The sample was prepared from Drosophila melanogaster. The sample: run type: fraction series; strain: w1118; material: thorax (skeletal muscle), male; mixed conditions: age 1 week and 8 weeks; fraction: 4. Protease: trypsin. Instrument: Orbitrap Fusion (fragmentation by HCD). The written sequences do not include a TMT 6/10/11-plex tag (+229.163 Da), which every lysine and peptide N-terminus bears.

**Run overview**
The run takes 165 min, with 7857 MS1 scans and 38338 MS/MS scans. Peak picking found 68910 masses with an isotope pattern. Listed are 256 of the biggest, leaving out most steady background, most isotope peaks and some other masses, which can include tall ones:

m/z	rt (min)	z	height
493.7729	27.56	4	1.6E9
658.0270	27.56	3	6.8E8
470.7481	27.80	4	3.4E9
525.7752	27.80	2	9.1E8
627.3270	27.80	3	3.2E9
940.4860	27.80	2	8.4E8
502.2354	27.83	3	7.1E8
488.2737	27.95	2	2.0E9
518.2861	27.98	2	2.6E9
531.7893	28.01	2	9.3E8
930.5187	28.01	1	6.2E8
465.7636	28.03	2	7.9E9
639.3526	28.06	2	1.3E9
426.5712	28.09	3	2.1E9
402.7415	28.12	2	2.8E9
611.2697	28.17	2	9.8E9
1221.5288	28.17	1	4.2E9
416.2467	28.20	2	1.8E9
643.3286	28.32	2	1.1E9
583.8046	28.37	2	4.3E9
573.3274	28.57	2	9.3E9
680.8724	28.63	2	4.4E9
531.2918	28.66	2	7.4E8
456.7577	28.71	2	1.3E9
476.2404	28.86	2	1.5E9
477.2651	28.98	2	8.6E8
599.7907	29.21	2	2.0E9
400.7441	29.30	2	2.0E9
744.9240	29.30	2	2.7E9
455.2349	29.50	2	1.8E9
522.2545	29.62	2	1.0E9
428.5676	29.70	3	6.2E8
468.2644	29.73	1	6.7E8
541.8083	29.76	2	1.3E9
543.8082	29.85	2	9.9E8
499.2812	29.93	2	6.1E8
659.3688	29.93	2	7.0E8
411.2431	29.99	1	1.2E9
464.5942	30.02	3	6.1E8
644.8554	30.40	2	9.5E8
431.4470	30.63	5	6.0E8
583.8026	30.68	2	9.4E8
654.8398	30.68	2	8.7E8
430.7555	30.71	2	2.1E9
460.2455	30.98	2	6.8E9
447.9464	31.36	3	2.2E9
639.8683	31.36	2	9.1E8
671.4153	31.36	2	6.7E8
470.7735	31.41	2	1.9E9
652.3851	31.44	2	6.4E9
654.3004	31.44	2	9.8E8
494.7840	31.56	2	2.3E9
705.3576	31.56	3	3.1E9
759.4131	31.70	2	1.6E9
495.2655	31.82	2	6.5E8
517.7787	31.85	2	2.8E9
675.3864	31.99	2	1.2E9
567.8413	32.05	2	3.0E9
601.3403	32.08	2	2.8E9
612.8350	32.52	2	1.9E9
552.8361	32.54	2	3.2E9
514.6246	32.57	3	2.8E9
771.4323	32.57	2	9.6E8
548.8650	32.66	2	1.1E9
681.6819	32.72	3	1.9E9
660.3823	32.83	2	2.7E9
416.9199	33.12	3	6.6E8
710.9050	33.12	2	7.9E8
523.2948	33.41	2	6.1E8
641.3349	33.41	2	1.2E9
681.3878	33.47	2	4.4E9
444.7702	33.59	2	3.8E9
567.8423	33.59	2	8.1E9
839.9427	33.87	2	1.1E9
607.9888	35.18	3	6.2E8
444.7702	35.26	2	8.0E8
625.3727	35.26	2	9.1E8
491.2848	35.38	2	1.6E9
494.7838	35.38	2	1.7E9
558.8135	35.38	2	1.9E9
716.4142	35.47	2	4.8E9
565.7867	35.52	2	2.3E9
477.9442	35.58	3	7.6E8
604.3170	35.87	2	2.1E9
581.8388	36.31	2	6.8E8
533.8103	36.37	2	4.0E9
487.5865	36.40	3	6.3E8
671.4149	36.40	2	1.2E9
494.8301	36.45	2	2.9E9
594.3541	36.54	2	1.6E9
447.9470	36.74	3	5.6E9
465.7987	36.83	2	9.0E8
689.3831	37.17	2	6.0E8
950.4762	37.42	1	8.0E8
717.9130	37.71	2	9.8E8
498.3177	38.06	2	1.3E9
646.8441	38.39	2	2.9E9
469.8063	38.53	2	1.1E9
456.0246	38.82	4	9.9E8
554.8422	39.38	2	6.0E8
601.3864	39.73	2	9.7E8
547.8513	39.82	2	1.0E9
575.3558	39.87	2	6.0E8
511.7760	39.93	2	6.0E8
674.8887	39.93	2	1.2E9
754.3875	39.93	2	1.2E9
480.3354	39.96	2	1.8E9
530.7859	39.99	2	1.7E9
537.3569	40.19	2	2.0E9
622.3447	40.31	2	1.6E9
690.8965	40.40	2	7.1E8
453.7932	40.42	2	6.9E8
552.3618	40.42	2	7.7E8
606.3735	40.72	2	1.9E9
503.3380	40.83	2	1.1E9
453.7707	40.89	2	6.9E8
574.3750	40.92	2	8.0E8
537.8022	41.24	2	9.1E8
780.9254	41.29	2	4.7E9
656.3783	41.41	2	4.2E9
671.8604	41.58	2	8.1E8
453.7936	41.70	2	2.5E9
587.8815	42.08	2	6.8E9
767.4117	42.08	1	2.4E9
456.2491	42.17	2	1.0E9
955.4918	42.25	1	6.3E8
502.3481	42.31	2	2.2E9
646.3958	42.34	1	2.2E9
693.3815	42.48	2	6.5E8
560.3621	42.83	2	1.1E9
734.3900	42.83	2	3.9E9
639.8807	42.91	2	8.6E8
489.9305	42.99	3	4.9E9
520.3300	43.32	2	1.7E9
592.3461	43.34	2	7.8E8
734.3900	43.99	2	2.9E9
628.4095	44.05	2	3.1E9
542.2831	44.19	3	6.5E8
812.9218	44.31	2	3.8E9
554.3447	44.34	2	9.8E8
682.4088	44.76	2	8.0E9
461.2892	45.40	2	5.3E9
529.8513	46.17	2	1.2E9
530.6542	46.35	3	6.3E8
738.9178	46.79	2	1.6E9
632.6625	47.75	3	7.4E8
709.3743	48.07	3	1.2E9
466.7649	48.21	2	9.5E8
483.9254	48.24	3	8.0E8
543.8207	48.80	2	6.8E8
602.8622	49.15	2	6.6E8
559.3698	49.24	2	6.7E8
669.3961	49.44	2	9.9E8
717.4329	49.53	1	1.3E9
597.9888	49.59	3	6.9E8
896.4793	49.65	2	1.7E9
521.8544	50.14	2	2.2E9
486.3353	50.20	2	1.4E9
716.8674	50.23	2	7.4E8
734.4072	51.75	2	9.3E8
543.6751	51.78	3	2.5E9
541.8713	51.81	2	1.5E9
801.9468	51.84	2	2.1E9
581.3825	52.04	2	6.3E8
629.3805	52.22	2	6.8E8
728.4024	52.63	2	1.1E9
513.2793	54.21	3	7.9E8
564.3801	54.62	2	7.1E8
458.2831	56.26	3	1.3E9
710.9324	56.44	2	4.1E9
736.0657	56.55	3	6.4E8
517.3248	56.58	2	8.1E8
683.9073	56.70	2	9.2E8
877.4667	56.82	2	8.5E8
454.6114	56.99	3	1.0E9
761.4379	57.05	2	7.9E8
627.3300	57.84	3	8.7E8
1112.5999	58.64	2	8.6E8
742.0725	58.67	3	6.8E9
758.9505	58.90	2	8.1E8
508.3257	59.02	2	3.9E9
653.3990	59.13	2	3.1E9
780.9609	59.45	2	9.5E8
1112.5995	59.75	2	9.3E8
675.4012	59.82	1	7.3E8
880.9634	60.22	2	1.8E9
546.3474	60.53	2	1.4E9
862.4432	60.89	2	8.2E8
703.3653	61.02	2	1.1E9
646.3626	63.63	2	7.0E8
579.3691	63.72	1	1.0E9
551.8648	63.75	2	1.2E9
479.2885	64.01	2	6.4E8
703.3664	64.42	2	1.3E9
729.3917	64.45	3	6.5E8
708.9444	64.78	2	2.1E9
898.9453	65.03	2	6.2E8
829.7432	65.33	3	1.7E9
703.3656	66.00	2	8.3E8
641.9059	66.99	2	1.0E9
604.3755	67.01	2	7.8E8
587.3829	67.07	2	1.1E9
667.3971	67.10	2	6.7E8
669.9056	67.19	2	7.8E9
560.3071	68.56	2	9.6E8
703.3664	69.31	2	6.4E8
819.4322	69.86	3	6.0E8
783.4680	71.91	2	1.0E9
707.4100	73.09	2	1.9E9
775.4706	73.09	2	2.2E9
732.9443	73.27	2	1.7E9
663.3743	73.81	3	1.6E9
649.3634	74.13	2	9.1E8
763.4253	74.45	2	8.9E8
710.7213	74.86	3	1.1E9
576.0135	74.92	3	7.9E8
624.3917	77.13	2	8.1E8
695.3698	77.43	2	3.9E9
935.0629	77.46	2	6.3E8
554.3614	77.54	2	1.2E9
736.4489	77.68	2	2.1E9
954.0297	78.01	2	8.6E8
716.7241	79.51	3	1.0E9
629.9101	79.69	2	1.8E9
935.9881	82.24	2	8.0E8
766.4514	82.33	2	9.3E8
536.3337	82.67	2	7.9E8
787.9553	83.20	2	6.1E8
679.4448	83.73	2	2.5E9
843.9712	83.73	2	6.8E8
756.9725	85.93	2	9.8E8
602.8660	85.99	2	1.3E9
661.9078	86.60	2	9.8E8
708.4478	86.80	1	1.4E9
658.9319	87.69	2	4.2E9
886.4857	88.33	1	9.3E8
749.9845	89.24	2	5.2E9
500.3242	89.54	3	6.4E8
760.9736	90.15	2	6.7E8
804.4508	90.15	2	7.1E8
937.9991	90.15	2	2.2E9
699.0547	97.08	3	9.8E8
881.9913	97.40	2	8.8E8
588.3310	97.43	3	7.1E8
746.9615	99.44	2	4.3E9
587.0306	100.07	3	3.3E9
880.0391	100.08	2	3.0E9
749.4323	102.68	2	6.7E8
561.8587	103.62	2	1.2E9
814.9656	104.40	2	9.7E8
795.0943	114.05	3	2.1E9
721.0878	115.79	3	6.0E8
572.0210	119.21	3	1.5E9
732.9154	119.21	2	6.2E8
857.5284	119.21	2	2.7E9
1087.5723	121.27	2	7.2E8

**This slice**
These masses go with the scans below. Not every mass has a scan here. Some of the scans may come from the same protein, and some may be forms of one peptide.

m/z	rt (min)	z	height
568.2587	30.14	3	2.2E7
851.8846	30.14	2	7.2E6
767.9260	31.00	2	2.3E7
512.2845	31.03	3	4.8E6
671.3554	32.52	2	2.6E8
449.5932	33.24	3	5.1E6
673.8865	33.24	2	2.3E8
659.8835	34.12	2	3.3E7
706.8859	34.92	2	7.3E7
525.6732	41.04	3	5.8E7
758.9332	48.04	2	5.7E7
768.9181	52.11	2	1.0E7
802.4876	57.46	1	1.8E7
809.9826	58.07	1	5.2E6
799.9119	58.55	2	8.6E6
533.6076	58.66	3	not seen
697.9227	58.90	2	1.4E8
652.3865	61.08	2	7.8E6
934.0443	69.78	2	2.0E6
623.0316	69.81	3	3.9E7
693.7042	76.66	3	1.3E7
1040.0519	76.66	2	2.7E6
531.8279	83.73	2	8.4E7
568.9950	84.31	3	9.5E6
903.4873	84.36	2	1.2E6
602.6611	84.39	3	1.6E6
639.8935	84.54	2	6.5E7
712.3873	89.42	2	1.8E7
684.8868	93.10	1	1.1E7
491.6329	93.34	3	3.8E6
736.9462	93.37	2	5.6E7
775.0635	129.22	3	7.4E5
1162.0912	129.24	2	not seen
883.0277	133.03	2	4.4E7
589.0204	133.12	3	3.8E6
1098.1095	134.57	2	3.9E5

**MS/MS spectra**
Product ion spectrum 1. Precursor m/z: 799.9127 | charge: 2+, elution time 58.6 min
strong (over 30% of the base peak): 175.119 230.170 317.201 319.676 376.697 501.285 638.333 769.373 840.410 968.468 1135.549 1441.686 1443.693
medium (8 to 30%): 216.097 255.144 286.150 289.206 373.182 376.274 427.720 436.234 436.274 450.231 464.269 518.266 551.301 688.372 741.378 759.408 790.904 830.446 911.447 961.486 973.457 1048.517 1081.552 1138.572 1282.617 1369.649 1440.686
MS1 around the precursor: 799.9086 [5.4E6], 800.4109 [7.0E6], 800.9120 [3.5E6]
Peptide call: SFSSMAAGLGASQR - 99%
From: Ubiquitin carboxyl-terminal hydrolase 30 homolog (Usp30, Q9W462)
Fragment matches:
y1+: 175.119
y5+: 518.266
y7+: 688.372
y8+: 759.408
y9+: 830.446
y10+: 961.486
y11+: 1048.517
y12+: 1135.549
y13+: 1282.617
b1+: 317.201
b2+: 464.269
b3+: 551.301
b4+: 638.333
b5+: 769.373
b6+: 840.410
b7+: 911.447
b8+: 968.468
b9+: 1081.552
b10+: 1138.572
y2-NH3+: 286.150
y3-NH3+: 373.182
a1+: 289.206
a2+: 436.274
a5+: 741.378
p-H2O++: 790.904
int SQ: 216.097
tag ion: 230.170

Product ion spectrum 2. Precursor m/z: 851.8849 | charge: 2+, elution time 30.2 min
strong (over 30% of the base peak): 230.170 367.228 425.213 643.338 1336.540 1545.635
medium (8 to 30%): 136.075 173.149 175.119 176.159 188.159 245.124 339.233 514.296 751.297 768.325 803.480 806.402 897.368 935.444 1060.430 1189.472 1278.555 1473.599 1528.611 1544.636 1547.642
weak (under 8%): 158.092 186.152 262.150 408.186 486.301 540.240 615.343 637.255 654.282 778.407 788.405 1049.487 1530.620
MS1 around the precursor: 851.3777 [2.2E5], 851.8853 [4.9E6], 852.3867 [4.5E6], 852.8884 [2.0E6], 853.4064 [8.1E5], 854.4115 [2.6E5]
Peptide call: HFEYENNDYSR - 99%
From: Thin, isoform C (tn, B7YZK8)
Fragment matches:
y1+: 175.119
y2+: 262.150
y3+: 425.213
y4+: 540.240
y5+: 654.282
y6+: 768.325
y7+: 897.368
y8+: 1060.430
y9+: 1189.472
y10+: 1336.540
b1+: 367.228
b2+: 514.296
b3+: 643.338
b4+: 806.402
b5+: 935.444
b6+: 1049.487
b8+: 1278.555
y1-NH3+: 158.092
y2-NH3+: 245.124
y3-NH3+: 408.186
y5-NH3+: 637.255
y6-NH3+: 751.297
a1+: 339.233
a2+: 486.301
a3+: 615.343
a4+: 778.407
imm(Y): 136.075
tag ion: 230.170

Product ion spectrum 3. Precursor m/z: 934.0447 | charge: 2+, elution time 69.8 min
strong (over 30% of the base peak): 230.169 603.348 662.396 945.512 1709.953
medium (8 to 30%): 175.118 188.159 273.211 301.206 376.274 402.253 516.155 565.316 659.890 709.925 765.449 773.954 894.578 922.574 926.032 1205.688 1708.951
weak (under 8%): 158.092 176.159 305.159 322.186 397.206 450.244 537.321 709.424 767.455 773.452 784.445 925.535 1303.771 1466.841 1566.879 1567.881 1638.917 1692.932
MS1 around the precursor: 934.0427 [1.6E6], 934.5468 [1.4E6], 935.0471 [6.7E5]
Peptide call: ATYKPADLVQFR - 99%
From: CD109 antigen (TepII, A0ZWP1)
Fragment matches:
y1+: 175.118
y2+: 322.186
y3+: 450.244
y5+: 662.396
y8+: 945.512
y11+: 1566.879
b1+: 301.206
b2+: 402.253
b3+: 565.316
b4+: 922.574
b7+: 1205.688
b7++: 603.348
b8++: 659.890
b9++: 709.424
b10++: 773.452
y1-NH3+: 158.092
y2-NH3+: 305.159
a1+: 273.211
a3+: 537.321
a4+: 894.578
p-NH3++: 925.535
int PADL: 397.206
tag ion: 230.169
p-NH3++ iso1: 926.032
y11+ iso1: 1567.881

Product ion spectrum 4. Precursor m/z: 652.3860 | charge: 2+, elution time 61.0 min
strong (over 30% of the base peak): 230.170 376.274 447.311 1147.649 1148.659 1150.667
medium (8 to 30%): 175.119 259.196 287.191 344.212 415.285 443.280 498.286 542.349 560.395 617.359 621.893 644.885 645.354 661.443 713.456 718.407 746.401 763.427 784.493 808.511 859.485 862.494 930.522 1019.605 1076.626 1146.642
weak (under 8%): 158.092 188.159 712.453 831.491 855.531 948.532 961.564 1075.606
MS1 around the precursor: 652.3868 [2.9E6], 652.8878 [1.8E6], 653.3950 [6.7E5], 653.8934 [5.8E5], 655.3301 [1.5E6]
Peptide call: NVVLGAAQFR - 90%
From: DENN domain-containing protein Crag (Crag, Q9W3D3)
Fragment matches:
y1+: 175.119
b1+: 344.212
b2+: 443.280
b3+: 542.349
b5+: 712.453
y1-NH3+: 158.092
a2+: 415.285
tag ion: 230.170

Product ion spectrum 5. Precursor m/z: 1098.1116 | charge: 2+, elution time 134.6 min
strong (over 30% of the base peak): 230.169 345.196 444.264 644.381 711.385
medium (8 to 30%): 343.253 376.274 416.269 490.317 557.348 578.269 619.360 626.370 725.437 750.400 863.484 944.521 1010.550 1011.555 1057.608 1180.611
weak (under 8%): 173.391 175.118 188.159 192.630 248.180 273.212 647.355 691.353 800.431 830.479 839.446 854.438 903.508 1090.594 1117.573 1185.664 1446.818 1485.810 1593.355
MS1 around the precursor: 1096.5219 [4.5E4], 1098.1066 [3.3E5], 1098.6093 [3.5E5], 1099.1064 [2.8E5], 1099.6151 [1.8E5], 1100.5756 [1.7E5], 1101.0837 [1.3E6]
Peptide call: DVLSVSNLQFLMENK - 99%
From: Signal recognition particle 19 kDa protein (Srp19, P49963)
Fragment matches:
y1+: 376.274
y2+: 490.317
y3+: 619.360
y4+: 750.400
y5+: 863.484
y6+: 1010.550
b1+: 345.196
b2+: 444.264
b3+: 557.348
b4+: 644.381
b6+: 830.479
b7+: 944.521
b8+: 1057.608
b9+: 1185.664
b4-H2O+: 626.370
b5-H2O+: 725.437
a2+: 416.269
tag ion: 230.169

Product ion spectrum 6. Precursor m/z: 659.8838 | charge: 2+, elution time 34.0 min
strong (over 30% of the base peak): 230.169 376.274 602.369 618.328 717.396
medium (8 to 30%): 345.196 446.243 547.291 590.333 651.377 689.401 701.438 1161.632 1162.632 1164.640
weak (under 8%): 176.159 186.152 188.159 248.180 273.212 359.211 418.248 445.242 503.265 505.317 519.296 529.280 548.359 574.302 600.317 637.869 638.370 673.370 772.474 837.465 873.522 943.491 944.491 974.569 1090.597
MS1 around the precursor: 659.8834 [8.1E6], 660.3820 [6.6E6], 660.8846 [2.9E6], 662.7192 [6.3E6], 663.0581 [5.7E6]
Peptide call: DTTAVPEK - 99%
From: Thin, isoform C (tn, B7YZK8)
Fragment matches:
y1+: 376.274
y2+: 505.317
y3+: 602.369
y4+: 701.438
y5+: 772.474
y6+: 873.522
y7+: 974.569
b1+: 345.196
b2+: 446.243
b3+: 547.291
b4+: 618.328
b5+: 717.396
b7+: 943.491
b3-H2O+: 529.280
b4-H2O+: 600.317
a2+: 418.248
a3+: 519.296
a4+: 590.333
a5+: 689.401
tag ion: 230.169
b7+ iso1: 944.491

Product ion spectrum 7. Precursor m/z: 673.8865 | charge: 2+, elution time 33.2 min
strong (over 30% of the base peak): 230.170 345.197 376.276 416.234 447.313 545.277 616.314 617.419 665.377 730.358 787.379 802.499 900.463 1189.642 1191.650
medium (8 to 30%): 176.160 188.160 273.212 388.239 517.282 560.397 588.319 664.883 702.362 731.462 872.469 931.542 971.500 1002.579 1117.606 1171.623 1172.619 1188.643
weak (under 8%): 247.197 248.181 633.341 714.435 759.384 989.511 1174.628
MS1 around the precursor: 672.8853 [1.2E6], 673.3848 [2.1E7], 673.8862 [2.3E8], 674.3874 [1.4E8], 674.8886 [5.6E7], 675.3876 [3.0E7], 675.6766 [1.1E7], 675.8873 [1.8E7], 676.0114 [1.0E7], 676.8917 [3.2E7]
Peptide call: DAEANGIAK - 99%
From: Probable methylcrotonoyl-CoA carboxylase beta chain, mitochondrial (Mccc2, Q9V9A7)
Fragment matches:
y1+: 376.276
y2+: 447.313
y3+: 560.397
y4+: 617.419
y5+: 731.462
y6+: 802.499
y7+: 931.542
y8+: 1002.579
b1+: 345.197
b2+: 416.234
b3+: 545.277
b4+: 616.314
b5+: 730.358
b6+: 787.379
b7+: 900.463
b8+: 971.500
y5-NH3+: 714.435
a2+: 388.239
a3+: 517.282
a4+: 588.319
a5+: 702.362
a6+: 759.384
a7+: 872.469
p-H2O++: 664.883
p-NH3++: 665.377
tag ion: 230.170

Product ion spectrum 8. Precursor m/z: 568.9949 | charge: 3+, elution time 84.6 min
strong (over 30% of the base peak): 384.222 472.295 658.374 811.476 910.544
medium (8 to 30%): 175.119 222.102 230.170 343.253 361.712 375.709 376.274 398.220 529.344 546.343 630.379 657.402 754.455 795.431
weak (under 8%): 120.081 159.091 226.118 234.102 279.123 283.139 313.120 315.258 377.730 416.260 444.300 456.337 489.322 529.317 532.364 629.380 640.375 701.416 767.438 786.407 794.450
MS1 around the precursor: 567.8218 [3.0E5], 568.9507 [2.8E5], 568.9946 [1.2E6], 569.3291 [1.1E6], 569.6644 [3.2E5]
Peptide call: LEWHVGPQLQLR - 99%
From: Choline O-acetyltransferase (ChAT, P07668)
Fragment matches:
y1+: 175.119
y3+: 416.260
y4+: 529.344
y5+: 657.402
y6+: 754.455
y6++: 377.730
y7+: 811.476
y8+: 910.544
b1+: 343.253
b2+: 472.295
b3+: 658.374
b4+: 795.431
b4++: 398.220
y7-NH3+: 794.450
a1+: 315.258
a2+: 444.300
a3+: 630.379
a4+: 767.438
int PQ: 226.118
int GPQ: 283.139
imm(W): 159.091
tag ion: 230.170

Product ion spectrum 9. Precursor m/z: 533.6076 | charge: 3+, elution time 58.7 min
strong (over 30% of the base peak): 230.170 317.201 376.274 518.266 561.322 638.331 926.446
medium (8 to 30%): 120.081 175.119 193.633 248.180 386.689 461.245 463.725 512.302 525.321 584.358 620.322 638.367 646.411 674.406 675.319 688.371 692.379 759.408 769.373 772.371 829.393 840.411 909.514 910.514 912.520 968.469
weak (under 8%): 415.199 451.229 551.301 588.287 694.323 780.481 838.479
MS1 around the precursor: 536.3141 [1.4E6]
The same neutral mass as scan 1, at another charge and at about the same time. Recurring here: scan 1's b4+, b5+, b6+, b8+, y1+, y5+, y7+ and y8+.
Peptide call: SFSSMAAGLGASQR - 99%
From: Ubiquitin carboxyl-terminal hydrolase 30 homolog (Usp30, Q9W462)
Fragment matches:
y1+: 175.119
y4+: 461.245
y5+: 518.266
y7+: 688.371
y8+: 759.408
b1+: 317.201
b3+: 551.301
b4+: 638.331
b5+: 769.373
b6+: 840.411
b8+: 968.469
b4-H2O+: 620.322
imm(F): 120.081
tag ion: 230.170

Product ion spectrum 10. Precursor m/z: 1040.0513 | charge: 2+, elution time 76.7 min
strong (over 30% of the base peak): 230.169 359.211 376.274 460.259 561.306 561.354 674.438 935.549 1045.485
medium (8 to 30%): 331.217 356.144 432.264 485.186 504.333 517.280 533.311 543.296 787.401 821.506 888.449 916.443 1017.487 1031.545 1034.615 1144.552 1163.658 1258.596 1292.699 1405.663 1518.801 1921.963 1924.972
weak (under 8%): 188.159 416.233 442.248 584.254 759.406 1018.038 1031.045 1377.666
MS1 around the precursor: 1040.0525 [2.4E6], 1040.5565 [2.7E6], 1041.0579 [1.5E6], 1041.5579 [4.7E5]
Peptide call: ETTPEEEVNFLGQK - 99%
From: Cytochrome P450 4d2 (Cyp4d2, Q27589)
Fragment matches:
y1+: 376.274
y2+: 504.333
y3+: 561.354
y4+: 674.438
y5+: 821.506
y6+: 935.549
y7+: 1034.615
y8+: 1163.658
y9+: 1292.699
y11+: 1518.801
b1+: 359.211
b2+: 460.259
b3+: 561.306
b5+: 787.401
b6+: 916.443
b7+: 1045.485
b8+: 1144.552
b9+: 1258.596
b10+: 1405.663
b2-H2O+: 442.248
b3-H2O+: 543.296
a1+: 331.217
a2+: 432.264
a3+: 533.311
a5+: 759.406
a6+: 888.449
a7+: 1017.487
a10+: 1377.666
p-H2O++: 1031.045
p-NH3++: 1031.545
int PEE: 356.144
int PEEE: 485.186
int PEEEV: 584.254
tag ion: 230.169

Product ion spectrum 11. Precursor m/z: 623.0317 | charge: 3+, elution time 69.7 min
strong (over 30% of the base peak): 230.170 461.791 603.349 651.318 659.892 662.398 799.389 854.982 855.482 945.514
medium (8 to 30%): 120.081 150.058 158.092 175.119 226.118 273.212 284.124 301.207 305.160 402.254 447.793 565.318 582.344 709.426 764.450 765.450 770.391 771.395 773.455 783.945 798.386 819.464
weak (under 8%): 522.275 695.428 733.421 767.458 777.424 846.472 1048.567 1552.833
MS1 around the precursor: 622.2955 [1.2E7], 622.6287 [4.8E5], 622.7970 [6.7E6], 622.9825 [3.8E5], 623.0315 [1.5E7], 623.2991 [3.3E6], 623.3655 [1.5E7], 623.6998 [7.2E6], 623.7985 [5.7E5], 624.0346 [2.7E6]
The same neutral mass as scan 3, at another charge and at about the same time. Recurring here: that scan's b3+, b7++, b8++, b9++, b10++, y1+, y5+ and y8+.
Peptide call: ATYKPADLVQFR - 99%
From: CD109 antigen (TepII, A0ZWP1)
Fragment matches:
y1+: 175.119
y5+: 662.398
y6+: 777.424
y8+: 945.514
y10++: 733.421
y11++: 783.945
b1+: 301.207
b2+: 402.254
b3+: 565.318
b4++: 461.791
b7++: 603.349
b8++: 659.892
b9++: 709.426
b10++: 773.455
y1-NH3+: 158.092
y2-NH3+: 305.160
b10-H2O++: 764.450
a1+: 273.212
int PAD: 284.124
imm(F): 120.081
tag ion: 230.170

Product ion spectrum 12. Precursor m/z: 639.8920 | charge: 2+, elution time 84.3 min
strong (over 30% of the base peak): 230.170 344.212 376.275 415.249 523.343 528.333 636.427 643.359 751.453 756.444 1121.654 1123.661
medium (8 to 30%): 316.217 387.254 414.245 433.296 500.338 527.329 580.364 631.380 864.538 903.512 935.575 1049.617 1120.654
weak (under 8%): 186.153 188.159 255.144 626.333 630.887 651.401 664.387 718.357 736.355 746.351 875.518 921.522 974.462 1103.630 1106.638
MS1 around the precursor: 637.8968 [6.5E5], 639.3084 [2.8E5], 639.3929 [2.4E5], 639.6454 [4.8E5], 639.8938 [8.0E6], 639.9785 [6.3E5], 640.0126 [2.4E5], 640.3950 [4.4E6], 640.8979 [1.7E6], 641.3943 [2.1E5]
Peptide call: NAIDLFK - 99%
From: ALG-2 interacting protein X (ALiX, Q9VB05)
Fragment matches:
y1+: 376.275
y2+: 523.343
y3+: 636.427
y4+: 751.453
y5+: 864.538
y6+: 935.575
b1+: 344.212
b2+: 415.249
b3+: 528.333
b4+: 643.359
b5+: 756.444
b6+: 903.512
b4-NH3+: 626.333
a1+: 316.217
a2+: 387.254
a3+: 500.338
a6+: 875.518
p-H2O++: 630.887
p-NH3++: 631.380
tag ion: 230.170

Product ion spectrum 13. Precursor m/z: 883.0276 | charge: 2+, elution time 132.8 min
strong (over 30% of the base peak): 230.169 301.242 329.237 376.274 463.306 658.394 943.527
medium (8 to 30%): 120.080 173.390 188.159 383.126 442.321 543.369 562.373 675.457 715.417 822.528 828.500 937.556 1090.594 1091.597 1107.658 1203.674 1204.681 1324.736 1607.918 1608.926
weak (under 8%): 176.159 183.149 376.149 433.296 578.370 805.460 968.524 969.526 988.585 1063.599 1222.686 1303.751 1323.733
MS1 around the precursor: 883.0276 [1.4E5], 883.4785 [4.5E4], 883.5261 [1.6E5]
Peptide call: VITDGLDFLVSK - 99%
From: CD109 antigen (TepII, A0ZWP1)
Fragment matches:
y1+: 376.274
y2+: 463.306
y3+: 562.373
y4+: 675.457
y5+: 822.528
y6+: 937.556
y8+: 1107.658
y9+: 1222.686
y10+: 1323.733
b1+: 329.237
b2+: 442.321
b3+: 543.369
b4+: 658.394
b5+: 715.417
b6+: 828.500
b7+: 943.527
b8+: 1090.594
b9+: 1203.674
y9-H2O+: 1204.681
a1+: 301.242
imm(F): 120.080
tag ion: 230.169
b8+ iso1: 1091.597
y10+ iso1: 1324.736

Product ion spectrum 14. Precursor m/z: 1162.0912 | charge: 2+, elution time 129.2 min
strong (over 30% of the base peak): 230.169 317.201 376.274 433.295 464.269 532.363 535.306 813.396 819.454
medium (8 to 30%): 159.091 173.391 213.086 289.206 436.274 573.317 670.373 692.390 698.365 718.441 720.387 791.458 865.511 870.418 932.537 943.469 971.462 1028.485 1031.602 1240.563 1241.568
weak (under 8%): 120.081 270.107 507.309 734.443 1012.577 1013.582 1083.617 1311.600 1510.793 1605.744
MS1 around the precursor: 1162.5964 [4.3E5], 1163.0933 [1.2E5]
Peptide call: SFAYDGTGPDAFFWVGK - 99%
From: Uncharacterized protein, isoform E (CG13818, A0A0B4K709)
Fragment matches:
y1+: 376.274
y2+: 433.295
y3+: 532.363
y4+: 718.441
y5+: 865.511
y6+: 1012.577
y7+: 1083.617
y12+: 1510.793
b1+: 317.201
b2+: 464.269
b3+: 535.306
b4+: 698.365
b5+: 813.396
b6+: 870.418
b7+: 971.462
b8+: 1028.485
b10+: 1240.563
b11+: 1311.600
b13+: 1605.744
a1+: 289.206
a2+: 436.274
a3+: 507.309
a4+: 670.373
a7+: 943.469
int PD: 213.086
int GPD: 270.107
imm(F): 120.081
imm(W): 159.091
tag ion: 230.169
y6+ iso1: 1013.582
b10+ iso1: 1241.568

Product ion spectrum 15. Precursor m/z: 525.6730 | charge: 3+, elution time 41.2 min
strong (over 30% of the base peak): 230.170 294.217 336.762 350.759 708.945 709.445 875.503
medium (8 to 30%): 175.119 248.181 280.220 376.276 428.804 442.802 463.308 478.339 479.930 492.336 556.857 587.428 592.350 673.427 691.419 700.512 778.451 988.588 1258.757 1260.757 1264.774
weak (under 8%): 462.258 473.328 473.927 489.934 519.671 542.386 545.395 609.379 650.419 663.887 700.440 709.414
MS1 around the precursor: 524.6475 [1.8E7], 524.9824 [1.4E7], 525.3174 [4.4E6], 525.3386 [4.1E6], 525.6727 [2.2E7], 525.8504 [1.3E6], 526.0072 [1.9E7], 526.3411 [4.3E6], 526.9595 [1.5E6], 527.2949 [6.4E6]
Peptide call: KLPSVESK - 99%
From: CD109 antigen (TepII, A0ZWP1)
Fragment matches:
y1+: 376.276
y2+: 463.308
y3+: 592.350
y4+: 691.419
y5+: 778.451
y6+: 875.503
y7+: 988.588
b1+: 587.428
b1++: 294.217
b2+: 700.512
b2++: 350.759
b4++: 442.802
b5++: 492.336
b6++: 556.857
p-H2O+++: 519.671
tag ion: 230.170

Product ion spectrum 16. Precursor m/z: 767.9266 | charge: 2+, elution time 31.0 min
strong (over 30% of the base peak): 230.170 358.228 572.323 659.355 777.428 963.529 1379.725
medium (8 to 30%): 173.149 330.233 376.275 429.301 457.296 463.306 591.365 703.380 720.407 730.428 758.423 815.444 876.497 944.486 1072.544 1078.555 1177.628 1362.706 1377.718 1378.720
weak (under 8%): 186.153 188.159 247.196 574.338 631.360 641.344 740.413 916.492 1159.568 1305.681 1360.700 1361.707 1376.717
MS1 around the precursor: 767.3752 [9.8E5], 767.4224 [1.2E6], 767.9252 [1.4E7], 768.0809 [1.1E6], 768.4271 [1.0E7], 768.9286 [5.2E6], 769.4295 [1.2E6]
Peptide call: QVDSVGEQSK - 99%
From: Large ribosomal subunit protein mL45 (mRpL45, Q9VCX3)
Fragment matches:
y1+: 376.275
y2+: 463.306
y3+: 591.365
y4+: 720.407
y5+: 777.428
y6+: 876.497
y7+: 963.529
y8+: 1078.555
y9+: 1177.628
b1+: 358.228
b2+: 457.296
b3+: 572.323
b4+: 659.355
b5+: 758.423
b6+: 815.444
b7+: 944.486
b8+: 1072.544
b9+: 1159.568
y3-NH3+: 574.338
y4-NH3+: 703.380
b4-H2O+: 641.344
b5-H2O+: 740.413
a1+: 330.233
a2+: 429.301
a4+: 631.360
a5+: 730.428
a7+: 916.492
tag ion: 230.170

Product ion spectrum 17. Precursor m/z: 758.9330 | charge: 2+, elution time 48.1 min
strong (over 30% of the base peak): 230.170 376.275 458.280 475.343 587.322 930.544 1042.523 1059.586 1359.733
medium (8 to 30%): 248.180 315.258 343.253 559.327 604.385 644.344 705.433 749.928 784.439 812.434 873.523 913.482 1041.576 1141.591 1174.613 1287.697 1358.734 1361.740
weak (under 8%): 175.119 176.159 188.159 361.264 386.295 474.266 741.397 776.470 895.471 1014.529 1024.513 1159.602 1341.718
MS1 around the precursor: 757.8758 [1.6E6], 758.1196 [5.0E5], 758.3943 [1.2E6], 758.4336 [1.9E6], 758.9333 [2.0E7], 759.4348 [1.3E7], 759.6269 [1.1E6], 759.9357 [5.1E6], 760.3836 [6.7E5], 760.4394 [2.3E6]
Peptide call: LDEGPATEVK - 99%
From: Pyruvate dehydrogenase E1 component subunit alpha (Pdha1, Q7KVX1)
Fragment matches:
y1+: 376.275
y2+: 475.343
y3+: 604.385
y4+: 705.433
y5+: 776.470
y6+: 873.523
y7+: 930.544
y8+: 1059.586
y9+: 1174.613
b1+: 343.253
b2+: 458.280
b3+: 587.322
b4+: 644.344
b5+: 741.397
b6+: 812.434
b7+: 913.482
b8+: 1042.523
b9+: 1141.591
y8-H2O+: 1041.576
b7-H2O+: 895.471
b8-H2O+: 1024.513
a1+: 315.258
a3+: 559.327
a6+: 784.439
a8+: 1014.529
p-H2O++: 749.928
tag ion: 230.170

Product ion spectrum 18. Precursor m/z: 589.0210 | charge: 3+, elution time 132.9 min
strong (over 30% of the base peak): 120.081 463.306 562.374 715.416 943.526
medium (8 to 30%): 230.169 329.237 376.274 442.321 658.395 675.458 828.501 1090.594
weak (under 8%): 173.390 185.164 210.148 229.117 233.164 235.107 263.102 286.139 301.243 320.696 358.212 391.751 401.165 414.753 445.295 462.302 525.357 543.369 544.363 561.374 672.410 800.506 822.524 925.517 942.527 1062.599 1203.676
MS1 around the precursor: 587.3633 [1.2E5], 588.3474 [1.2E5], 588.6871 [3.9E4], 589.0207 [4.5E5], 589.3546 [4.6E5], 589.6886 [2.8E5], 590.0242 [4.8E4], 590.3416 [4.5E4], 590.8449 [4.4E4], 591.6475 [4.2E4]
The same neutral mass as scan 13, in a different charge state and at about the same time. The peaks in common include scan 13's b7+, b8+, b9+, y1+, y2+, y3+, y4+ and y5+.
Peptide call: VITDGLDFLVSK - 99%
From: CD109 antigen (TepII, A0ZWP1)
Fragment matches:
y1+: 376.274
y2+: 463.306
y3+: 562.374
y4+: 675.458
y5+: 822.524
b1+: 329.237
b2+: 442.321
b3+: 543.369
b4+: 658.395
b5+: 715.416
b6+: 828.501
b7+: 943.526
b8+: 1090.594
b9+: 1203.676
y2-H2O+: 445.295
y3-H2O+: 544.363
b3-H2O+: 525.357
b7-H2O+: 925.517
a1+: 301.243
a6+: 800.506
a8+: 1062.599
int LD: 229.117
int DF-CO: 235.107
int DF: 263.102
int DGL: 286.139
int DGLD: 401.165
imm(F): 120.081
tag ion: 230.169

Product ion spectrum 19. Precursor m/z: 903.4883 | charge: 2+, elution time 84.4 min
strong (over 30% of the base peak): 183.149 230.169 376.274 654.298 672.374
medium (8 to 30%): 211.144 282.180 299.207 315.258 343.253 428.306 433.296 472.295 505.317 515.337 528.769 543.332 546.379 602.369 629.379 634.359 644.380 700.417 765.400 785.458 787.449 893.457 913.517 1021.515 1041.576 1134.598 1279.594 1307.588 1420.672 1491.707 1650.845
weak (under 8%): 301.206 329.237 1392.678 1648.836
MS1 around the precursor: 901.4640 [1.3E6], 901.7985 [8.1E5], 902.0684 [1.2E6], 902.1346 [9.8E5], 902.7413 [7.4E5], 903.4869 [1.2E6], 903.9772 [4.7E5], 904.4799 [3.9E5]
Peptide call: LEAELQQMEEK - 99%
From: Brahma-associated protein 111kD (Bap111, Q9BIW6)
Fragment matches:
y1+: 376.274
y2+: 505.317
y3+: 634.359
y4+: 765.400
y5+: 893.457
y6+: 1021.515
y7+: 1134.598
b1+: 343.253
b2+: 472.295
b3+: 543.332
b4+: 672.374
b5+: 785.458
b6+: 913.517
b7+: 1041.576
a1+: 315.258
a3+: 515.337
a4+: 644.380
tag ion: 230.169

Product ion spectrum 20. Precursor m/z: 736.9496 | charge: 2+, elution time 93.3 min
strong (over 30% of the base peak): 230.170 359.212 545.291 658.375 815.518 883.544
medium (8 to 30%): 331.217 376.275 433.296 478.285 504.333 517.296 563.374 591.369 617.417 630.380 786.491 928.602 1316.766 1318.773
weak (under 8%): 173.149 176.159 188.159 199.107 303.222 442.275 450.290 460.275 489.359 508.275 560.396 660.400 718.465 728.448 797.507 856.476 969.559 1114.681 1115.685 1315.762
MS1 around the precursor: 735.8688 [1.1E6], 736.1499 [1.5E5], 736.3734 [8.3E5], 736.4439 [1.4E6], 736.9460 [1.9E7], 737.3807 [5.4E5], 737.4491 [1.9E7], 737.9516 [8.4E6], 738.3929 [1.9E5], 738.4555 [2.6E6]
Peptide call: EWIPTIAGK - 99%
From: ALG-2 interacting protein X (ALiX, Q9VB05)
Fragment matches:
y1+: 376.275
y2+: 433.296
y3+: 504.333
y4+: 617.417
y5+: 718.465
y6+: 815.518
y7+: 928.602
y8+: 1114.681
b1+: 359.212
b2+: 545.291
b3+: 658.375
b5+: 856.476
b6+: 969.559
y6-H2O+: 797.507
a1+: 331.217
a2+: 517.296
a3+: 630.380
int PT: 199.107
tag ion: 230.170
y8+ iso1: 1115.685
Likely also present: TFLPPEALK, 2+, precursor 737.45. Ions: b2+ 478.285, y2+ 489.359, y3+ 560.396, b3+ 591.369, y5+ 786.491, y6+ 883.544

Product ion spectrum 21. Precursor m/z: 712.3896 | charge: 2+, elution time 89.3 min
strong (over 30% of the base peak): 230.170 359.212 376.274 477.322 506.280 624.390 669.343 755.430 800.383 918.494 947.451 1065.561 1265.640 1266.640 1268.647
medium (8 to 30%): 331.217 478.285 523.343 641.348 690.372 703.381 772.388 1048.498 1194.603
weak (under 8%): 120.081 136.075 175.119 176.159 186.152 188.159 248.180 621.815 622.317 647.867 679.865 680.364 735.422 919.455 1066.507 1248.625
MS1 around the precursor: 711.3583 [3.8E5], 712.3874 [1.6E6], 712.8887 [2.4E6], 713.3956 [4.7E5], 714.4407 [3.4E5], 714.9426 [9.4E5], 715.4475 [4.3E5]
Peptide call: EFYMFTK - 99%
From: Proteasome subunit alpha type-5 (Prosalpha5, Q95083)
Fragment matches:
y1+: 376.274
y2+: 477.322
y3+: 624.390
y4+: 755.430
y5+: 918.494
y6+: 1065.561
b1+: 359.212
b2+: 506.280
b3+: 669.343
b4+: 800.383
b5+: 947.451
b6+: 1048.498
a1+: 331.217
a2+: 478.285
a3+: 641.348
a4+: 772.388
a5+: 919.455
p-H2O++: 703.381
imm(F): 120.081
imm(Y): 136.075
tag ion: 230.170

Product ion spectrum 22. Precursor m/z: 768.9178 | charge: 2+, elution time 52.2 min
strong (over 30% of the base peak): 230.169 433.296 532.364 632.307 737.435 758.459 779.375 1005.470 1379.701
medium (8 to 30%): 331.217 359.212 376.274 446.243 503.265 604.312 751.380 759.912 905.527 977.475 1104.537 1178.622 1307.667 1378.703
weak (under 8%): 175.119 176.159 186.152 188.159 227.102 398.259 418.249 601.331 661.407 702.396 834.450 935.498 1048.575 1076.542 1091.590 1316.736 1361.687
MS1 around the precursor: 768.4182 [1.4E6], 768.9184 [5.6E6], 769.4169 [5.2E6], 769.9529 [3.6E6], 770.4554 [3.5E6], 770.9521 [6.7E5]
Peptide call: ESGEFPEVGK - 99%
From: CD109 antigen (TepII, A0ZWP1)
Fragment matches:
y1+: 376.274
y2+: 433.296
y3+: 532.364
y4+: 661.407
y5+: 758.459
y6+: 905.527
y8+: 1091.590
y9+: 1178.622
b1+: 359.212
b2+: 446.243
b3+: 503.265
b4+: 632.307
b5+: 779.375
b7+: 1005.470
b8+: 1104.537
a1+: 331.217
a2+: 418.249
a4+: 604.312
a5+: 751.380
a7+: 977.475
a8+: 1076.542
p-H2O++: 759.912
int PE: 227.102
tag ion: 230.169

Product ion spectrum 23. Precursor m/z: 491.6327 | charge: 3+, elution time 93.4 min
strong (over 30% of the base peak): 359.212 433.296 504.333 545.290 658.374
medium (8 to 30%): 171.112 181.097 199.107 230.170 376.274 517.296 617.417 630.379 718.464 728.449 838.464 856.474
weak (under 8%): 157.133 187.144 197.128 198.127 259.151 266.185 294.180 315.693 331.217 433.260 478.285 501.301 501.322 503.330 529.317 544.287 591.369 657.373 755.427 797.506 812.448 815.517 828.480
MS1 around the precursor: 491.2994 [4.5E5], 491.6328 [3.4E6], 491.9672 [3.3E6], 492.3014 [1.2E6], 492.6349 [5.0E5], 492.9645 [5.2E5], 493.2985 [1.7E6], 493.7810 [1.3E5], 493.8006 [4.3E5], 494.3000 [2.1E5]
Same neutral mass as scan 20, at another charge and at about the same time. Shared peaks include scan 20's b3+, b5+, y1+, y2+, y3+, y4+, y5+ and y6+.
Peptide call: EWIPTIAGK - 99%
From: ALG-2 interacting protein X (ALiX, Q9VB05)
Fragment matches:
y1+: 376.274
y2+: 433.296
y3+: 504.333
y4+: 617.417
y5+: 718.464
y6+: 815.517
b1+: 359.212
b2+: 545.290
b3+: 658.374
b4+: 755.427
b5+: 856.474
y6-H2O+: 797.506
b5-H2O+: 838.464
a1+: 331.217
a2+: 517.296
a3+: 630.379
a5+: 828.480
int PT-CO: 171.112
int PT-H2O: 181.097
int PT: 199.107
tag ion: 230.170

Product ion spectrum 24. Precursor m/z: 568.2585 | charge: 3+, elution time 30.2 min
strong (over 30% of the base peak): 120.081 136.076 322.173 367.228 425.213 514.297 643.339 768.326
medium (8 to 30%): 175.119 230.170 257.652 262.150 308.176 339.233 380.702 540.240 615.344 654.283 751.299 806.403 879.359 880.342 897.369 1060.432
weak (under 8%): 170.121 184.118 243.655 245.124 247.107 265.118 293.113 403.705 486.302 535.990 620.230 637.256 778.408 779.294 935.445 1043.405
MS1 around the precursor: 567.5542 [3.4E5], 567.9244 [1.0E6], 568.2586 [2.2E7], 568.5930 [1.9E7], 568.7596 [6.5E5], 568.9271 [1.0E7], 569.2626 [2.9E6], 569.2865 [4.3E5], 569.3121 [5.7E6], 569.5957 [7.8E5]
Same neutral mass as scan 2, in a different charge state and at about the same time. Recurring here: that scan's y1+, y2+, y3+, y4+, y5+, y6+, y7+ and y8+.
Peptide call: HFEYENNDYSR - 99%
From: Thin, isoform C (tn, B7YZK8)
Fragment matches:
y1+: 175.119
y2+: 262.150
y3+: 425.213
y4+: 540.240
y5+: 654.283
y6+: 768.326
y7+: 897.369
y8+: 1060.432
b1+: 367.228
b1++: 184.118
b2+: 514.297
b2++: 257.652
b3+: 643.339
b3++: 322.173
b4+: 806.403
b4++: 403.705
b5+: 935.445
y2-NH3+: 245.124
y5-NH3+: 637.256
y6-NH3+: 751.299
y7-H2O+: 879.359
y7-NH3+: 880.342
y8-NH3+: 1043.405
a1+: 339.233
a2+: 486.302
a3+: 615.344
a4+: 778.408
int EY-CO: 265.118
int EY: 293.113
imm(F): 120.081
imm(Y): 136.076
tag ion: 230.170

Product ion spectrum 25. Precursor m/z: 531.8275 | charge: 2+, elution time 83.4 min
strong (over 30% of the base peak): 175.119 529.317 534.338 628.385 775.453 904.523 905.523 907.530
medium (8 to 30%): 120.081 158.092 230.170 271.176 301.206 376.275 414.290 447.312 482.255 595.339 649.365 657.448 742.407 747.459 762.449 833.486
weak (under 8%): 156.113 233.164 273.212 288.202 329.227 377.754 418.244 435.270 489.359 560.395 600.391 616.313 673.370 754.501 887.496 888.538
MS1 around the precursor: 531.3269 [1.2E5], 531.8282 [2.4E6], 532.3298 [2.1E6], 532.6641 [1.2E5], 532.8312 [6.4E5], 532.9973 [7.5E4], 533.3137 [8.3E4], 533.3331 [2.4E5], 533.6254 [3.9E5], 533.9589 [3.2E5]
Peptide call: ALDVFIR - 99%
From: Retrovirus-related Gag polyprotein from transposon opus (gag, Q8I7Q0)
Fragment matches:
y1+: 175.119
y2+: 288.202
y3+: 435.270
y4+: 534.338
y5+: 649.365
y6+: 762.449
b1+: 301.206
b2+: 414.290
b3+: 529.317
b4+: 628.385
b5+: 775.453
b6+: 888.538
y1-NH3+: 158.092
y2-NH3+: 271.176
y3-NH3+: 418.244
a1+: 273.212
a4+: 600.391
a5+: 747.459
imm(F): 120.081
tag ion: 230.170
Likely also present: HDLFVPPIAK, 3+, precursor 532.33. Ions: y1+ 376.275, y2+ 447.312, b2+ 482.255, y3+ 560.395, b3+ 595.339, y4+ 657.448, b4+ 742.407, y5+ 754.501

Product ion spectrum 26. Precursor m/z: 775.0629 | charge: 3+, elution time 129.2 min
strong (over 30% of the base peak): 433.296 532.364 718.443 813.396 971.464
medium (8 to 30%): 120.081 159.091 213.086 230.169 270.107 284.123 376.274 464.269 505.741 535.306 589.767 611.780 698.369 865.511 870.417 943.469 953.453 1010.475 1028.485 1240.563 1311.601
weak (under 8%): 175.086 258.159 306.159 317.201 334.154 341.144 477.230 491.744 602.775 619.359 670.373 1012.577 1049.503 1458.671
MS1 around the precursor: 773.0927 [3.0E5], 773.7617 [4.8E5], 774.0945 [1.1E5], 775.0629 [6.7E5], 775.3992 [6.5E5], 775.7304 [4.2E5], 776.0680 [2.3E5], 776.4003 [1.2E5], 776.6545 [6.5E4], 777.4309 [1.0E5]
The same neutral mass as scan 14, at another charge and at about the same time. Recurring here: scan 14's b10+, b11+, y1+, y2+, y3+, y4+, y5+ and y6+.
Peptide call: SFAYDGTGPDAFFWVGK - 99%
From: Uncharacterized protein, isoform E (CG13818, A0A0B4K709)
Fragment matches:
y1+: 376.274
y2+: 433.296
y3+: 532.364
y4+: 718.443
y5+: 865.511
y6+: 1012.577
b1+: 317.201
b2+: 464.269
b3+: 535.306
b4+: 698.369
b5+: 813.396
b6+: 870.417
b7+: 971.464
b8+: 1028.485
b10+: 1240.563
b11+: 1311.601
b12+: 1458.671
b7-H2O+: 953.453
b8-H2O+: 1010.475
a4+: 670.373
a7+: 943.469
int PD: 213.086
int GPD: 270.107
int PDA: 284.123
int FW-CO: 306.159
int FW: 334.154
int GPDA: 341.144
imm(F): 120.081
imm(W): 159.091
tag ion: 230.169

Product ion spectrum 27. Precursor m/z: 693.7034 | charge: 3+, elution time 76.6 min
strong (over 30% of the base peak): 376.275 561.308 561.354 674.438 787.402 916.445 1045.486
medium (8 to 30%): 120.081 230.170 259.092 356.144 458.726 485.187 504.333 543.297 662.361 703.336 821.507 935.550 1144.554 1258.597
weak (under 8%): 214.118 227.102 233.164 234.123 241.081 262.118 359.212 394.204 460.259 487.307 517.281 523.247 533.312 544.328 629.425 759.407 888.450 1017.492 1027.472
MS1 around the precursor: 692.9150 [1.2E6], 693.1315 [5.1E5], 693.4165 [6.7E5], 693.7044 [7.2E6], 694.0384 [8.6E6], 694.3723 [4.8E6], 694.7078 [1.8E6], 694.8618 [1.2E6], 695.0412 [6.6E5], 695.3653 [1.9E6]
Same neutral mass as scan 10, at another charge and at about the same time. The peaks in common include scan 10's b8+, b9+, y1+, y2+, y3+, y4+, y5+ and y6+.
Peptide call: ETTPEEEVNFLGQK - 99%
From: Cytochrome P450 4d2 (Cyp4d2, Q27589)
Fragment matches:
y1+: 376.275
y2+: 504.333
y3+: 561.354
y4+: 674.438
y5+: 821.507
y6+: 935.550
b1+: 359.212
b2+: 460.259
b3+: 561.308
b5+: 787.402
b6+: 916.445
b7+: 1045.486
b8+: 1144.554
b9+: 1258.597
y2-NH3+: 487.307
y3-NH3+: 544.328
b3-H2O+: 543.297
b7-H2O+: 1027.472
a3+: 533.312
a5+: 759.407
a6+: 888.450
a7+: 1017.492
int VN: 214.118
int PE: 227.102
int NF-CO: 234.123
int EE-H2O: 241.081
int EE: 259.092
int NF: 262.118
int PEE: 356.144
int PEEE: 485.187
imm(F): 120.081
tag ion: 230.170

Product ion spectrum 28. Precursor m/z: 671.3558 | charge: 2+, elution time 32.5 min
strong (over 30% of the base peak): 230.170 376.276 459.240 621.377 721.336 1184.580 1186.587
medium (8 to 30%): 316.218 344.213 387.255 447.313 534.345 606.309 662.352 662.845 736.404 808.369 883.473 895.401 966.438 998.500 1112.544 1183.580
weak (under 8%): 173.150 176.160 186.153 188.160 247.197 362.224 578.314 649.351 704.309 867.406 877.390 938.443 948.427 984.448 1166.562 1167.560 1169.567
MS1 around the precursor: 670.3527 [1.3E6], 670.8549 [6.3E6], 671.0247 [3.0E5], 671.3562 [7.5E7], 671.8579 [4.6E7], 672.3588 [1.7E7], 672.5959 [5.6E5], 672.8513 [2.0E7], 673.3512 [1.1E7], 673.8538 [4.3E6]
Peptide call: NDFDSSAK - 99%
From: Purine-rich binding protein-alpha, isoform B (Pur-alpha, Q9V4D9)
Fragment matches:
y1+: 376.276
y2+: 447.313
y3+: 534.345
y4+: 621.377
y5+: 736.404
y6+: 883.473
y7+: 998.500
b1+: 344.213
b2+: 459.240
b3+: 606.309
b4+: 721.336
b5+: 808.369
b6+: 895.401
b7+: 966.438
b4-NH3+: 704.309
b6-H2O+: 877.390
b7-H2O+: 948.427
a1+: 316.218
a3+: 578.314
a6+: 867.406
a7+: 938.443
p-H2O++: 662.352
p-NH3++: 662.845
tag ion: 230.170

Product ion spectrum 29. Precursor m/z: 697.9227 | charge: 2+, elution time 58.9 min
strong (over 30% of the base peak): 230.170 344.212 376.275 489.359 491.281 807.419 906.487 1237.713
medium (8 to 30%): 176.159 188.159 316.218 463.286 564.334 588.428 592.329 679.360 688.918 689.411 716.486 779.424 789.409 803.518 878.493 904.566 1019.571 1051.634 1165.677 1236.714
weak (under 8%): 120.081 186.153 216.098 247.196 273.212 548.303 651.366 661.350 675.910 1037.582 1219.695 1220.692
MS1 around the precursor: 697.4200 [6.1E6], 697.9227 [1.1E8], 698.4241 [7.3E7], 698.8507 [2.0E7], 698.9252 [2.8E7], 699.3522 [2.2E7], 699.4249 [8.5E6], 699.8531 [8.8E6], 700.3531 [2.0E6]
Peptide call: NFTSQVLK - 99%
From: Probable methylcrotonoyl-CoA carboxylase beta chain, mitochondrial (Mccc2, Q9V9A7)
Fragment matches:
y1+: 376.275
y2+: 489.359
y3+: 588.428
y4+: 716.486
y5+: 803.518
y6+: 904.566
y7+: 1051.634
b1+: 344.212
b2+: 491.281
b3+: 592.329
b4+: 679.360
b5+: 807.419
b6+: 906.487
b7+: 1019.571
b4-H2O+: 661.350
b5-H2O+: 789.409
a1+: 316.218
a2+: 463.286
a3+: 564.334
a4+: 651.366
a5+: 779.424
a6+: 878.493
p-H2O++: 688.918
p-NH3++: 689.411
int SQ: 216.098
imm(F): 120.081
tag ion: 230.170

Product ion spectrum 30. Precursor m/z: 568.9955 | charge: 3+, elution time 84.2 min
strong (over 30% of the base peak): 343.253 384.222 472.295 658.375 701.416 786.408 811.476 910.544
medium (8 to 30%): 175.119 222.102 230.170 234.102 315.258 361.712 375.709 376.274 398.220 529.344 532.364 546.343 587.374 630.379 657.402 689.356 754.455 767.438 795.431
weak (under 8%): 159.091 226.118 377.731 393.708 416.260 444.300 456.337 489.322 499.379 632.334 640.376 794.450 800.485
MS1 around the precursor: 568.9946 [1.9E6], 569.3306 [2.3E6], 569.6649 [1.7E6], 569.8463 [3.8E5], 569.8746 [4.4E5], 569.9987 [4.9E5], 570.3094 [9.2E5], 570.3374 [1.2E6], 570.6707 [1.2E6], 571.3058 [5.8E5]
The same precursor as scan 8 and at about the same time. Shared peaks include scan 8's y1+, y3+, y4+, y5+, y6+, y6++, y7+ and y8+.
Peptide call: LEWHVGPQLQLR - 99%
From: Choline O-acetyltransferase (ChAT, P07668)
Fragment matches:
y1+: 175.119
y3+: 416.260
y4+: 529.344
y5+: 657.402
y6+: 754.455
y6++: 377.731
y7+: 811.476
y8+: 910.544
b1+: 343.253
b2+: 472.295
b3+: 658.375
b4+: 795.431
b4++: 398.220
y7-NH3+: 794.450
a1+: 315.258
a2+: 444.300
a3+: 630.379
a4+: 767.438
int PQ: 226.118
imm(W): 159.091
tag ion: 230.170

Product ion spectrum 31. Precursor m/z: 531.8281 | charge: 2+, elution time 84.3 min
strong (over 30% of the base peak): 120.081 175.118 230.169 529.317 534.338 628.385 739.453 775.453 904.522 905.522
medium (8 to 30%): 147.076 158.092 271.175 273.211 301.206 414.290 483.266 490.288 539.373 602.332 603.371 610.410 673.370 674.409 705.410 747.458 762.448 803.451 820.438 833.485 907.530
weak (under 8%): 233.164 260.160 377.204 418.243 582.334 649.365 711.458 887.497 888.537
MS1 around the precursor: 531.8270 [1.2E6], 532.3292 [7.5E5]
Same precursor as scan 25. The peaks in common include scan 25's b3+, b4+, b5+, b6+, y1+, y4+, y5+ and y6+.
Peptide call: ALDVFIR - 99%
From: Retrovirus-related Gag polyprotein from transposon opus (gag, Q8I7Q0)
Fragment matches:
y1+: 175.118
y4+: 534.338
y5+: 649.365
y6+: 762.448
b1+: 301.206
b2+: 414.290
b3+: 529.317
b4+: 628.385
b5+: 775.453
b6+: 888.537
y1-NH3+: 158.092
y2-NH3+: 271.175
y3-NH3+: 418.243
a1+: 273.211
a5+: 747.458
imm(F): 120.081
tag ion: 230.169

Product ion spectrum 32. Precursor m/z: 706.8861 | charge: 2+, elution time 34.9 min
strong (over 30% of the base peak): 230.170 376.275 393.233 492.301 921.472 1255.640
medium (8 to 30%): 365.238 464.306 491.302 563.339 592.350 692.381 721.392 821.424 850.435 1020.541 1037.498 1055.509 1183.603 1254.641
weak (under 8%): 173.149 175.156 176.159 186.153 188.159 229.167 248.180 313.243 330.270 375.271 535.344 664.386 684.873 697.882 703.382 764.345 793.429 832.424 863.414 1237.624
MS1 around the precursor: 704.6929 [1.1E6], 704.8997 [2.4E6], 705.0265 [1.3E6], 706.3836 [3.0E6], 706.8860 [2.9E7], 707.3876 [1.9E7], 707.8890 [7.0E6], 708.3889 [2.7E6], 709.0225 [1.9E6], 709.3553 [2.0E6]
Peptide call: YVAEETDK - 99%
From: CD109 antigen (TepII, A0ZWP1)
Fragment matches:
y1+: 376.275
y2+: 491.302
y3+: 592.350
y4+: 721.392
y5+: 850.435
y6+: 921.472
y7+: 1020.541
b1+: 393.233
b2+: 492.301
b3+: 563.339
b4+: 692.381
b5+: 821.424
b7+: 1037.498
y4-H2O+: 703.382
y5-H2O+: 832.424
a1+: 365.238
a2+: 464.306
a3+: 535.344
a4+: 664.386
a5+: 793.429
p-H2O++: 697.882
tag ion: 230.170

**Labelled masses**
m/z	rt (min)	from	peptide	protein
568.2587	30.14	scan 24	HFEYENNDYSR	Thin, isoform C (B7YZK8)
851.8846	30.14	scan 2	HFEYENNDYSR	Thin, isoform C (B7YZK8)
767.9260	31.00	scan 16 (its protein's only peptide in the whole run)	QVDSVGEQSK	mRpL45 (rests on one peptide)
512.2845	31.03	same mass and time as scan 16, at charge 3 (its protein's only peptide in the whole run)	QVDSVGEQSK	mRpL45 (rests on one peptide)
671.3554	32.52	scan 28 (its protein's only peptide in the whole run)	NDFDSSAK	Pur-alpha (rests on one peptide)
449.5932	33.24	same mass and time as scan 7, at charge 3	DAEANGIAK	Mccc2
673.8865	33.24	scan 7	DAEANGIAK	Mccc2
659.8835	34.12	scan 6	DTTAVPEK	Thin, isoform C (B7YZK8)
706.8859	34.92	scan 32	YVAEETDK	TepII
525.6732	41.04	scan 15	KLPSVESK	TepII
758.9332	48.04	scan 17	LDEGPATEVK	Pdha1
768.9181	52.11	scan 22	ESGEFPEVGK	TepII
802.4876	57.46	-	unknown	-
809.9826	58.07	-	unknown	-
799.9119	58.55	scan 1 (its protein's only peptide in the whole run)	SFSSMAAGLGASQR	Usp30 (rests on one peptide)
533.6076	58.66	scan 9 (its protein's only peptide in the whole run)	SFSSMAAGLGASQR	Usp30 (rests on one peptide)
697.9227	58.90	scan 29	NFTSQVLK	Mccc2
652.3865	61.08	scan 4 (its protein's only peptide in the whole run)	NVVLGAAQFR	Crag (rests on one peptide)
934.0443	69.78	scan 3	ATYKPADLVQFR	TepII
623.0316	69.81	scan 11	ATYKPADLVQFR	TepII
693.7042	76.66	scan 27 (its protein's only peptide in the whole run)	ETTPEEEVNFLGQK	Cyp4d2 (rests on one peptide)
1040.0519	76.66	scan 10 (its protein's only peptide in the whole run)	ETTPEEEVNFLGQK	Cyp4d2 (rests on one peptide)
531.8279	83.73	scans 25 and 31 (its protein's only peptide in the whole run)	ALDVFIR	gag (rests on one peptide)
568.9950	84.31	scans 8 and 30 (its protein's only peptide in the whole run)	LEWHVGPQLQLR	ChAT (rests on one peptide)
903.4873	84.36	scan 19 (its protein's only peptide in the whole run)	LEAELQQMEEK	Bap111 (rests on one peptide)
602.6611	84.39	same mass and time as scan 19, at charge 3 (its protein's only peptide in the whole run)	LEAELQQMEEK	Bap111 (rests on one peptide)
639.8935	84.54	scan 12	NAIDLFK	ALiX
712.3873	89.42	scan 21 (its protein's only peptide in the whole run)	EFYMFTK	Prosalpha5 (rests on one peptide)
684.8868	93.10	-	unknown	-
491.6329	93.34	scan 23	EWIPTIAGK	ALiX
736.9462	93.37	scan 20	EWIPTIAGK	ALiX
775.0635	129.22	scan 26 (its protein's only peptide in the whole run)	SFAYDGTGPDAFFWVGK	Uncharacterized protein, isoform E (A0A0B4K709) (rests on one peptide)
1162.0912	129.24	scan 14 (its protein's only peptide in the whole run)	SFAYDGTGPDAFFWVGK	Uncharacterized protein, isoform E (A0A0B4K709) (rests on one peptide)
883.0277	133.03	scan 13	VITDGLDFLVSK	TepII
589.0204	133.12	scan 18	VITDGLDFLVSK	TepII
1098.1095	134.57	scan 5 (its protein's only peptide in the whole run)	DVLSVSNLQFLMENK	Srp19 (rests on one peptide)

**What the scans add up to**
- Scans 2, 6 and 24: 2 peptides of Thin, isoform C (tn, B7YZK8). These scans cover residues 256-266 and 808-815 of its 1517 residues.
- Scans 3, 11, 13, 15, 18, 22 and 32: 5 peptides of CD109 antigen (TepII, A0ZWP1). These scans cover residues 102-113, 926-933, 990-1001, 1004-1013 and 1053-1060 of its 1399 residues.
- Scans 7 and 29: 2 peptides of Probable methylcrotonoyl-CoA carboxylase beta chain, mitochondrial (Mccc2, Q9V9A7). These scans cover residues 57-64 and 427-435 of its 578 residues.
- Scans 12, 20 and 23: 2 peptides of ALG-2 interacting protein X (ALiX, Q9VB05). These scans cover residues 242-250 and 281-287 of its 836 residues.